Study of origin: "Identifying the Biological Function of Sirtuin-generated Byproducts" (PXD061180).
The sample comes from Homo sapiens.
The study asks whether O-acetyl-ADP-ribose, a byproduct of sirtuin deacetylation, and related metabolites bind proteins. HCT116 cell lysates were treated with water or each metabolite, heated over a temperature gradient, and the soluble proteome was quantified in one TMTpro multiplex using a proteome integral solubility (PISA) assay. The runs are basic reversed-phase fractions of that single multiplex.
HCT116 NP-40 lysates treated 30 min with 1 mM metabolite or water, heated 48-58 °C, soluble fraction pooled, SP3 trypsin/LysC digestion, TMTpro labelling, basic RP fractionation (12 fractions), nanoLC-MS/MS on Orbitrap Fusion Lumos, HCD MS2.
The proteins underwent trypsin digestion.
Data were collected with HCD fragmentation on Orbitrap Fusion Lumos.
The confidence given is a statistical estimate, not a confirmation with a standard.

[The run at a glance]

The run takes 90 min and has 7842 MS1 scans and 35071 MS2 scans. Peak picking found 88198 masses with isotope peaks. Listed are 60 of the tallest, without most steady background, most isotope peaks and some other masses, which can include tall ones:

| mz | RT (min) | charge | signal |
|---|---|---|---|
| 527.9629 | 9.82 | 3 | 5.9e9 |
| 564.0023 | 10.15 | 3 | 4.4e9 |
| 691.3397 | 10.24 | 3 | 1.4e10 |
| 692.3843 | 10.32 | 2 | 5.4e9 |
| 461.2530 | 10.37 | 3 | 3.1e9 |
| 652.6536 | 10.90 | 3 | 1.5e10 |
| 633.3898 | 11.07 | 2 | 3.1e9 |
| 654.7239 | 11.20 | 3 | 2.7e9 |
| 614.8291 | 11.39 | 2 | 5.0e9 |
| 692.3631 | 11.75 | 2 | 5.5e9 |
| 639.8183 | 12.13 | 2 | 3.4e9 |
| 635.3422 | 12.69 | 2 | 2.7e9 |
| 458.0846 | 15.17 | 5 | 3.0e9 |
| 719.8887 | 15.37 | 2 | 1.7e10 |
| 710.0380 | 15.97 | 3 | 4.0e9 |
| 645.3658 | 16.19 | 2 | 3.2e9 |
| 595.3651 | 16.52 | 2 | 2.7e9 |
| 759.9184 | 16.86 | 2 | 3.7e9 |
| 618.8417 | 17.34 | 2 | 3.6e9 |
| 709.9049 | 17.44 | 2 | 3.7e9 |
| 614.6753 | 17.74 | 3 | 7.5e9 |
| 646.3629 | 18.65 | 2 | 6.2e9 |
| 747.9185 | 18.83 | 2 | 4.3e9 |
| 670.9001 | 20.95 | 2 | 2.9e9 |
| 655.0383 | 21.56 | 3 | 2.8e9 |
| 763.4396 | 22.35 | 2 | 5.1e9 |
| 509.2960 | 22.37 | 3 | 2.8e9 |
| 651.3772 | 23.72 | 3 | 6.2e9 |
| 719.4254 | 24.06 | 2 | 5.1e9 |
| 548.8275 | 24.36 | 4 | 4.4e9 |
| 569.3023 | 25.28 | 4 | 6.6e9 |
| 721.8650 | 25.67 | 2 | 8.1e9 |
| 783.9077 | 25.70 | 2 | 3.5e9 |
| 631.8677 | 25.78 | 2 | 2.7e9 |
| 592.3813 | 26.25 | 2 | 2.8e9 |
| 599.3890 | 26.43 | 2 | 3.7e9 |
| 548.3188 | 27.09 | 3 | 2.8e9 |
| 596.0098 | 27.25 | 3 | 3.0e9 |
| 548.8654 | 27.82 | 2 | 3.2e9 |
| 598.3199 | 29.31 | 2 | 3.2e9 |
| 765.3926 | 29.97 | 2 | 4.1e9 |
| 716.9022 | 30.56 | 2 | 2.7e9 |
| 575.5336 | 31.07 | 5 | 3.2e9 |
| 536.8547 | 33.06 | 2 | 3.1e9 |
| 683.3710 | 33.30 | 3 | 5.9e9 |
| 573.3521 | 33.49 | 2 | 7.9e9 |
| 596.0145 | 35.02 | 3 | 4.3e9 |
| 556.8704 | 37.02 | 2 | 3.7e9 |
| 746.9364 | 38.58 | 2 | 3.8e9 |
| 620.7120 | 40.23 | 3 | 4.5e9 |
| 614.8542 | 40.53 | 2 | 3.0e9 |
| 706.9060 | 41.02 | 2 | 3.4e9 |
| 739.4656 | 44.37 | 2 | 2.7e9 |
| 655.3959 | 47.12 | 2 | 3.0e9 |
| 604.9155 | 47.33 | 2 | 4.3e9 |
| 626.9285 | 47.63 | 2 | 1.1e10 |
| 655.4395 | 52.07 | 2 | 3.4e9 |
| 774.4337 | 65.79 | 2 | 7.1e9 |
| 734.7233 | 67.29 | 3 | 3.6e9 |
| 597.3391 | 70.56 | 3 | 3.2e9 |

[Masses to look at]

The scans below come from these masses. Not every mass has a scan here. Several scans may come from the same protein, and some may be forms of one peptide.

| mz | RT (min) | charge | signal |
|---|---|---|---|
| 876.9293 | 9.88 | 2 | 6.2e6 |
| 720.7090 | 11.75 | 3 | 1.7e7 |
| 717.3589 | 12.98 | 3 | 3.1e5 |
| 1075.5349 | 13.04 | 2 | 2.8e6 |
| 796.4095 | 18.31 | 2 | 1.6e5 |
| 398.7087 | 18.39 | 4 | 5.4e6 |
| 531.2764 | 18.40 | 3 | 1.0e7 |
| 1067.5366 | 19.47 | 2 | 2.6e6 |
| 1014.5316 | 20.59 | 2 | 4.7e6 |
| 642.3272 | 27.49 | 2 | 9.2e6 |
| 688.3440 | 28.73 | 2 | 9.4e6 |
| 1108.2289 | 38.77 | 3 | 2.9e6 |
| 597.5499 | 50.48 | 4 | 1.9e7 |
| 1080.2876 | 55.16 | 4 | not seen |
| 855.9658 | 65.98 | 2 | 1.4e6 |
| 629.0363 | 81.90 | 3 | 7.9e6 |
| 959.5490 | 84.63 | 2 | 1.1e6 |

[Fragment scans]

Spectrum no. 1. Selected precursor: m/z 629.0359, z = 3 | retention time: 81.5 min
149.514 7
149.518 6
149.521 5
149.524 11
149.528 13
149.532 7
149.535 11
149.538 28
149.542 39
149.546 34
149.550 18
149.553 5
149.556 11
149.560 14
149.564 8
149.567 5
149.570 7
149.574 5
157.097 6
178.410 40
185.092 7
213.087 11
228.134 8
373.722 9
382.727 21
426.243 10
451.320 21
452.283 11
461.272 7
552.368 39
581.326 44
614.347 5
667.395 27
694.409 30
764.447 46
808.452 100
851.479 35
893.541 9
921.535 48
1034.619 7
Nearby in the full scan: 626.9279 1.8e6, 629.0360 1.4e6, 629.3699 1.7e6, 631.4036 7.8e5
Hits:
* [+304.2071]-FEINLISPDTK[+304.2071] (confidence 0.99)
Ion assignments: 451.320 [y1+], 552.368 [y2+], 667.395 [y3+], 764.447 [y4+], 382.727 [y4++], 851.479 [y5+], 426.243 [y5++], 452.283 [b1+], 581.326 [b2+], 694.409 [b3+], 808.452 [b4+], 921.535 [b5+], 1034.619 [b6+], 373.722 [y4-H2O++], 893.541 [a5+], 157.097 [SP-CO internal], 185.092 [SP internal], 213.087 [PD internal], 228.134 [IN internal]

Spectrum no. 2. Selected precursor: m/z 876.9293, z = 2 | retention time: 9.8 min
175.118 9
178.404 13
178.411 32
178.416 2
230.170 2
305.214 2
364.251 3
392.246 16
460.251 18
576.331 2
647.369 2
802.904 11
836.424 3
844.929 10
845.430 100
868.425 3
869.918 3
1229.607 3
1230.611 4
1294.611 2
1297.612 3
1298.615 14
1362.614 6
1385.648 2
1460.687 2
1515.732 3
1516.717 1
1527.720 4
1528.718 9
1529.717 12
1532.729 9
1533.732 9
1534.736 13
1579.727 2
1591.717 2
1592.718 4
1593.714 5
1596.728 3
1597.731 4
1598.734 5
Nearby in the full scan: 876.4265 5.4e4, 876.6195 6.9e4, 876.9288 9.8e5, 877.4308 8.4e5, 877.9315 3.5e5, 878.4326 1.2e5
Hits:
* [+304.2071]-SPSAM[+15.9949]QQQDGLDR (confidence 0.90)
Ion assignments: 175.118 [y1+], 460.251 [y4+], 392.246 [b1+], 576.331 [b3+], 647.369 [b4+], 1297.612 [y12-CH4SO+], 1229.607 [b9-CH4SO+], 364.251 [a1+], 844.929 [precursor-CH4SO++], 305.214 [tag ion], 1230.611 [b9-CH4SO+ iso1]

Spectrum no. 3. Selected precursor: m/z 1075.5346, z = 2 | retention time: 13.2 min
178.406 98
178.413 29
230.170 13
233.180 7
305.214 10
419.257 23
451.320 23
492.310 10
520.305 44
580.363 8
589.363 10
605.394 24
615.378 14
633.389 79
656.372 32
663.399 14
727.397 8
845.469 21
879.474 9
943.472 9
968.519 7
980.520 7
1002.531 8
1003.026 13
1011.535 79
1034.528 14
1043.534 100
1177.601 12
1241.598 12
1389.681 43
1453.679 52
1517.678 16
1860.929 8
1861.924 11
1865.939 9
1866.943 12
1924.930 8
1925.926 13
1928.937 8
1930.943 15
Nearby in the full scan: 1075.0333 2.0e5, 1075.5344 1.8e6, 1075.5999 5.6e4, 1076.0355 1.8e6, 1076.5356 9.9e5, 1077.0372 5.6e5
Hits:
* [+304.2071]-NTLPDM[+15.9949]NTSEM[+15.9949]EK[+304.2071] (confidence 0.99)
Ion assignments: 451.320 [y1+], 580.363 [y2+], 727.397 [y3+], 943.472 [y5+], 1517.678 [y10+], 419.257 [b1+], 520.305 [b2+], 633.389 [b3+], 845.469 [b5+], 663.399 [y3-CH4SO+], 879.474 [y5-CH4SO+], 980.520 [y6-CH4SO+], 1241.598 [y8-CH4SO+], 1453.679 [y10-CH4SO+], 615.378 [b3-H2O+], 492.310 [a2+], 605.394 [a3+], 1043.534 [precursor-CH4SO++], 305.214 [tag ion]

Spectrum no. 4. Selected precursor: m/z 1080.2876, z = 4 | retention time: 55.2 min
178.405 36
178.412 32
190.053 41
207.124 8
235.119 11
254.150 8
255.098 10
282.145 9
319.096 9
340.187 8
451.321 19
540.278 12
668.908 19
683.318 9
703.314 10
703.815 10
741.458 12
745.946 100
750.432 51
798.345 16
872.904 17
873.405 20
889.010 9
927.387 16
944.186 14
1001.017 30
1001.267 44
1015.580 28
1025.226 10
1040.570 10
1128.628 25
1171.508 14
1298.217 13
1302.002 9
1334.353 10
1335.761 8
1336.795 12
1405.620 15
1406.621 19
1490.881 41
Hits:
* [+42.0106]-M[+15.9949]EPPSC[+57.0215]IQDEPFPHPLEPEPGVSAQPGPGK[+304.2071]PSDK[+304.2071] (confidence 0.90)
Ion assignments: 451.321 [y1+], 750.432 [y4+], 668.908 [y7++], 1490.881 [y9+], 745.946 [y9++], 889.010 [y12++], 1015.580 [y15++], 1128.628 [y17++], 1298.217 [y20++], 1025.226 [y24+++], 190.053 [b1+], 319.096 [b2+], 255.098 [b2-CH4SO+], 1405.620 [b25-H2O++], 207.124 [PH-CO internal], 235.119 [PH internal], 254.150 [PGV internal], 282.145 [PPS internal], 340.187 [PLE internal], 540.278 [PGVSAQ internal], 683.318 [PPSC[+57.0215]IQ internal], 741.458 [PGPGK[+304.2071] internal]

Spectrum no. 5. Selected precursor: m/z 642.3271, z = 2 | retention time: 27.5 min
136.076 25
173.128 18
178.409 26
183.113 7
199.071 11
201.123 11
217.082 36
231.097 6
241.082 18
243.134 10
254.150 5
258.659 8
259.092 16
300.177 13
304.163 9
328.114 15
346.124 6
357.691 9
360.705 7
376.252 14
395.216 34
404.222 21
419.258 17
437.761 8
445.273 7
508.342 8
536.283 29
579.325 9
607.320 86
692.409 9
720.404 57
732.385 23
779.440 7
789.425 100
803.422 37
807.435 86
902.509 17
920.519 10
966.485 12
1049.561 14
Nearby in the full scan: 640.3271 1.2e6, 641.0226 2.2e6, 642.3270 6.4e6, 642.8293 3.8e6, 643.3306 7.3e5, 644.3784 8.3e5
Hits:
* [+304.2071]-AC[+57.0215]ALSIEES (confidence 0.99)
Ion assignments: 376.252 [b1+], 536.283 [b2+], 607.320 [b3+], 720.404 [b4+], 807.435 [b5+], 920.519 [b6+], 1049.561 [b7+], 217.082 [y2-H2O+], 346.124 [y3-H2O+], 789.425 [b5-H2O+], 902.509 [b6-H2O+], 579.325 [a3+], 692.409 [a4+], 779.440 [a5+], 173.128 [LS-CO internal], 183.113 [LS-H2O internal], 201.123 [LS internal], 231.097 [EE-CO internal], 241.082 [EE-H2O internal], 243.134 [IE internal], 259.092 [EE internal]

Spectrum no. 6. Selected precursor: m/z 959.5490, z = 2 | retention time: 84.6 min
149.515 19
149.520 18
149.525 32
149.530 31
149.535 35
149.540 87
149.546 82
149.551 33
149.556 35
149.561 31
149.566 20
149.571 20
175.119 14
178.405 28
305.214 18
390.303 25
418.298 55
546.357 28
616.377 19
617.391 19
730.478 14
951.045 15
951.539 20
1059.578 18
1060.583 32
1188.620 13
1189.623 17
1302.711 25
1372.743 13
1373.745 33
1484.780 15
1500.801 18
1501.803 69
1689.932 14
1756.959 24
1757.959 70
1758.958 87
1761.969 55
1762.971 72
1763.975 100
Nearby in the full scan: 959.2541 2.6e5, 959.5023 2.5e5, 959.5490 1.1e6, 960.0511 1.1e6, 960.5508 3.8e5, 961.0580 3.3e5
Hits:
* [+304.2071]-IQALESNLENLLTR (confidence 0.99)
Ion assignments: 175.119 [y1+], 616.377 [y5+], 1059.578 [y9+], 1188.620 [y10+], 1372.743 [y12+], 1500.801 [y13+], 418.298 [b1+], 546.357 [b2+], 617.391 [b3+], 730.478 [b4+], 1302.711 [b9+], 390.303 [a1+], 305.214 [tag ion], 1189.623 [y10+ iso1]

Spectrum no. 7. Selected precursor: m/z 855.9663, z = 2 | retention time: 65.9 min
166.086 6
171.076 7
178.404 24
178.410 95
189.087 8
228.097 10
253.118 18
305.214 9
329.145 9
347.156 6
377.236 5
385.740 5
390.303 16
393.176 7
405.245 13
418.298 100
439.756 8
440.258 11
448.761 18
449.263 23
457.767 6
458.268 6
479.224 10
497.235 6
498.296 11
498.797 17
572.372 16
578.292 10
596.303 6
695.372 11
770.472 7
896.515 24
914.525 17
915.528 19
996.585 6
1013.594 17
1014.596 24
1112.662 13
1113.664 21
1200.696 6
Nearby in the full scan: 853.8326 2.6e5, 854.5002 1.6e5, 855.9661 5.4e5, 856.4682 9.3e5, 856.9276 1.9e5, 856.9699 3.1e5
Hits:
* [+304.2071]-LPGPTGSVVSTGTSF (confidence 0.99)
Ion assignments: 166.086 [y1+], 253.118 [y2+], 418.298 [b1+], 572.372 [b3+], 770.472 [b5+], 914.525 [b7+], 1013.594 [b8+], 1112.662 [b9+], 393.176 [y4-H2O+], 896.515 [b7-H2O+], 390.303 [a1+], 347.156 [STGT internal], 497.235 [PGPTGS internal], 305.214 [tag ion], 915.528 [b7+ iso1]

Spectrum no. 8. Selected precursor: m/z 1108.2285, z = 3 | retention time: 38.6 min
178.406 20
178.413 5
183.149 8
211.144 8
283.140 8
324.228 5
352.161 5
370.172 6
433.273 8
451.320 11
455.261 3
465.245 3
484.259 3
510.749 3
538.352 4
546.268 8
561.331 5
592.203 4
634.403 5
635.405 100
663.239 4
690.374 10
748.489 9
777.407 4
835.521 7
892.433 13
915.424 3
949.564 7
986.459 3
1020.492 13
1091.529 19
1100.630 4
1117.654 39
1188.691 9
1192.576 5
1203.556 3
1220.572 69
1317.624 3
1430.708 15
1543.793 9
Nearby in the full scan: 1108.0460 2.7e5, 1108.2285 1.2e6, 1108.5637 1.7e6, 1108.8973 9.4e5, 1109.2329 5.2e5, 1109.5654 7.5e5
Hits:
* [+304.2071]-QGAESDQAEPIIC[+57.0215]SSGAEAPANSLPSK[+304.2071] (confidence 0.99)
Ion assignments: 451.320 [y1+], 538.352 [y2+], 635.405 [y3+], 748.489 [y4+], 835.521 [y5+], 949.564 [y6+], 1117.654 [y8+], 1188.691 [y9+], 433.273 [b1+], 561.331 [b3+], 690.374 [b4+], 777.407 [b5+], 892.433 [b6+], 1020.492 [b7+], 1091.529 [b8+], 1220.572 [b9+], 1317.624 [b10+], 1430.708 [b11+], 1543.793 [b12+], 1100.630 [y8-NH3+], 1203.556 [b9-NH3+], 1192.576 [a9+], 183.149 [PI-CO internal], 211.144 [PI internal], 283.140 [PAN internal], 324.228 [PII internal], 370.172 [PANS internal], 484.259 [PIIC[+57.0215] internal]

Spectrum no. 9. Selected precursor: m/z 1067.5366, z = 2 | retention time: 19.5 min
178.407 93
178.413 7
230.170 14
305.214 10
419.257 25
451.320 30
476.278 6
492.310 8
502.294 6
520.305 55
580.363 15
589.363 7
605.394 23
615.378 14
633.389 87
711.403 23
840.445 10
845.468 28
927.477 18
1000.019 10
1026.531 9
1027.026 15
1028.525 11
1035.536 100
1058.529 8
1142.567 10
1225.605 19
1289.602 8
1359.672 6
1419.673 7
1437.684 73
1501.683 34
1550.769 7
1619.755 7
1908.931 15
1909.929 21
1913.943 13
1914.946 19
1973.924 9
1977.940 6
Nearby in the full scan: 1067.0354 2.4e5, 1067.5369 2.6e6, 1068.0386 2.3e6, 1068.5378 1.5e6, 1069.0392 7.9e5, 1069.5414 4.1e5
Against scan 3, this peptide measures about 16.00 Da lighter. Shared peaks include scan 3's b1+, b2+, b3+, b5+, y1+ and y2+. Moved by the same mass: scan 3's y3+ to 711.403, y5+ to 927.477, y10+ to 1501.683.
Hits:
* [+304.2071]-NTLPDM[+15.9949]NTSEMEK[+304.2071] (confidence 0.99)
Ion assignments: 451.320 [y1+], 580.363 [y2+], 711.403 [y3+], 840.445 [y4+], 927.477 [y5+], 1028.525 [y6+], 1142.567 [y7+], 1289.602 [y8+], 1501.683 [y10+], 419.257 [b1+], 520.305 [b2+], 633.389 [b3+], 845.468 [b5+], 1225.605 [y8-CH4SO+], 1437.684 [y10-CH4SO+], 1550.769 [y11-CH4SO+], 502.294 [b2-H2O+], 615.378 [b3-H2O+], 1359.672 [b10-CH4SO+], 1619.755 [b12-CH4SO+], 492.310 [a2+], 605.394 [a3+], 1035.536 [precursor-CH4SO++], 1058.529 [precursor-H2O++], 305.214 [tag ion]

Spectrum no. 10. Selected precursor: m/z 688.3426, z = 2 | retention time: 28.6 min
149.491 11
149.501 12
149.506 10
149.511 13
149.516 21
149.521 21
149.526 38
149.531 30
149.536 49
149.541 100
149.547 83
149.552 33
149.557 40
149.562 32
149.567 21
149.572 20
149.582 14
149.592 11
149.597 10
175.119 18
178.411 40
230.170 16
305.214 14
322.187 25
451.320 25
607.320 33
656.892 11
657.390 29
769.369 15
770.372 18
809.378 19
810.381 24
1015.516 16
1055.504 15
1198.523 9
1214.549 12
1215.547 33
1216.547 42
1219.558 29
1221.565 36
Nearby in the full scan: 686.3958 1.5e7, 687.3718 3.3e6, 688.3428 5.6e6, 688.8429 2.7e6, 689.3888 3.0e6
Hits:
* [+304.2071]-FDSDVGEFR (confidence 0.65)
Ion assignments: 175.119 [y1+], 322.187 [y2+], 607.320 [y5+], 809.378 [y7+], 769.369 [b4+], 305.214 [tag ion]

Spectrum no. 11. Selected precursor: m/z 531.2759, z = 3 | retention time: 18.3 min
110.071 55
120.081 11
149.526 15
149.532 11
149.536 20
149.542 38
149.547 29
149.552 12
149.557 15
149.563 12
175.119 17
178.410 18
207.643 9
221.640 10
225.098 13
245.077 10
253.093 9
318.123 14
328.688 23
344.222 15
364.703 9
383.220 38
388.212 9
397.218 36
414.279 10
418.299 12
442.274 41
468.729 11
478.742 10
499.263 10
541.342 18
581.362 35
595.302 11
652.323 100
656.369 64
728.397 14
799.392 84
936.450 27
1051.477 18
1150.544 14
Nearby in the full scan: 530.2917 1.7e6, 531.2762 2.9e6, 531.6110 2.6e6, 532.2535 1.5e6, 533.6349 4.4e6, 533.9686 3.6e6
Hits:
* [+304.2071]-HVDHFGFIC[+57.0215]R (confidence 0.99)
Ion assignments: 175.119 [y1+], 595.302 [y4+], 652.323 [y5+], 799.392 [y6+], 936.450 [y7+], 468.729 [y7++], 1051.477 [y8+], 1150.544 [y9+], 442.274 [b1+], 221.640 [b1++], 541.342 [b2+], 656.369 [b3+], 328.688 [b3++], 397.218 [b4++], 499.263 [b6++], 318.123 [y2-NH3+], 388.212 [b4-H2O++], 414.279 [a1+], 225.098 [DH-CO internal], 253.093 [DH internal], 110.071 [imm H], 120.081 [imm F]

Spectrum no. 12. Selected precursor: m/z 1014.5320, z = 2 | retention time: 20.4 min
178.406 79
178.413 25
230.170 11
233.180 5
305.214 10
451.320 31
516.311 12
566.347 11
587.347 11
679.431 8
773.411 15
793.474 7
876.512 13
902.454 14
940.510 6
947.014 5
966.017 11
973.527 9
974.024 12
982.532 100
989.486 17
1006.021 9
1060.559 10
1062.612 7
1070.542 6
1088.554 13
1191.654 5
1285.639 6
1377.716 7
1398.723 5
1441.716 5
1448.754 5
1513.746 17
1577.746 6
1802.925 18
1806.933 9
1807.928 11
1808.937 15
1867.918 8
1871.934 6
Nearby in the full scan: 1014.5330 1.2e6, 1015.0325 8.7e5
Hits:
* [+304.2071]-PNAGEESVM[+15.9949]NLDK[+304.2071] (confidence 0.99)
Ion assignments: 451.320 [y1+], 566.347 [y2+], 679.431 [y3+], 793.474 [y4+], 940.510 [y5+], 1441.716 [y10+], 516.311 [b2+], 587.347 [b3+], 773.411 [b5+], 902.454 [b6+], 989.486 [b7+], 1088.554 [b8+], 1577.746 [b12+], 876.512 [y5-CH4SO+], 1062.612 [y7-CH4SO+], 1191.654 [y8-CH4SO+], 1377.716 [y10-CH4SO+], 1448.754 [y11-CH4SO+], 1070.542 [b8-H2O+], 1285.639 [b10-CH4SO+], 1398.723 [b11-CH4SO+], 1513.746 [b12-CH4SO+], 1060.559 [a8+], 982.532 [precursor-CH4SO++], 1006.021 [precursor-NH3++], 305.214 [tag ion]

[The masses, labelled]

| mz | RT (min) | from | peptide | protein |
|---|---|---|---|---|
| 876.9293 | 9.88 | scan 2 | [+304.2071]-SPSAM[+15.9949]QQQDGLDR | TBC1D4 |
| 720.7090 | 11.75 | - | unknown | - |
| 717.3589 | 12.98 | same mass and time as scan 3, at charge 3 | [+304.2071]-NTLPDM[+15.9949]NTSEM[+15.9949]EK[+304.2071] | TBC1D4 |
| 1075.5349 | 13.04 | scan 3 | [+304.2071]-NTLPDM[+15.9949]NTSEM[+15.9949]EK[+304.2071] | TBC1D4 |
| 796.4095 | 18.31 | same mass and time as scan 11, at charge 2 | [+304.2071]-HVDHFGFIC[+57.0215]R | TBC1D4 (or a close relative) |
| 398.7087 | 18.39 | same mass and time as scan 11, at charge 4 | [+304.2071]-HVDHFGFIC[+57.0215]R | TBC1D4 (or a close relative) |
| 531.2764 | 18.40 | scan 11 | [+304.2071]-HVDHFGFIC[+57.0215]R | TBC1D4 (or a close relative) |
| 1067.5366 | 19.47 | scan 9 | [+304.2071]-NTLPDM[+15.9949]NTSEMEK[+304.2071] | TBC1D4 |
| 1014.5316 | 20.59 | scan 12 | [+304.2071]-PNAGEESVM[+15.9949]NLDK[+304.2071] | SDHA |
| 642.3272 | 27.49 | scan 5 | [+304.2071]-AC[+57.0215]ALSIEES | SDHA |
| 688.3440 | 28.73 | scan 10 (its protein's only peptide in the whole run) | [+304.2071]-FDSDVGEFR (uncertain) | HLA-DPB1 (or a close relative), if the peptide is right (rests on one peptide) |
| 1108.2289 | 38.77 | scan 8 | [+304.2071]-QGAESDQAEPIIC[+57.0215]SSGAEAPANSLPSK[+304.2071] | MAVS |
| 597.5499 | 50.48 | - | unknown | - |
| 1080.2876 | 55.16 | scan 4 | [+42.0106]-M[+15.9949]EPPSC[+57.0215]IQDEPFPHPLEPEPGVSAQPGPGK[+304.2071]PSDK[+304.2071] | TBC1D4 |
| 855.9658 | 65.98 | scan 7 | [+304.2071]-LPGPTGSVVSTGTSF | MAVS |
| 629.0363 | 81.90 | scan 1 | [+304.2071]-FEINLISPDTK[+304.2071] | TBC1D4 |
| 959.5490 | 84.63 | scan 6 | [+304.2071]-IQALESNLENLLTR | TBC1D4 |

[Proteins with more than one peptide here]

- Scans 1, 2, 3, 4, 6, 9 and 11: 6 peptides of TBC1 domain family member 4 (TBC1D4, O60343). These scans cover residues 1-34, 364-374, 394-403, 787-799, 1146-1158 and 1227-1240 of its 1298 residues. 1 of the peptides could also come from a close relative.
- Scans 5 and 12: 2 peptides of Succinate dehydrogenase [ubiquinone] flavoprotein subunit, mitochondrial (SDHA, P31040). These scans cover residues 466-474 and 486-498 of its 664 residues.
- Scans 7 and 8: 2 peptides of Mitochondrial antiviral-signaling protein (MAVS, Q7Z434). These scans cover residues 240-254 and 271-297 of its 540 residues.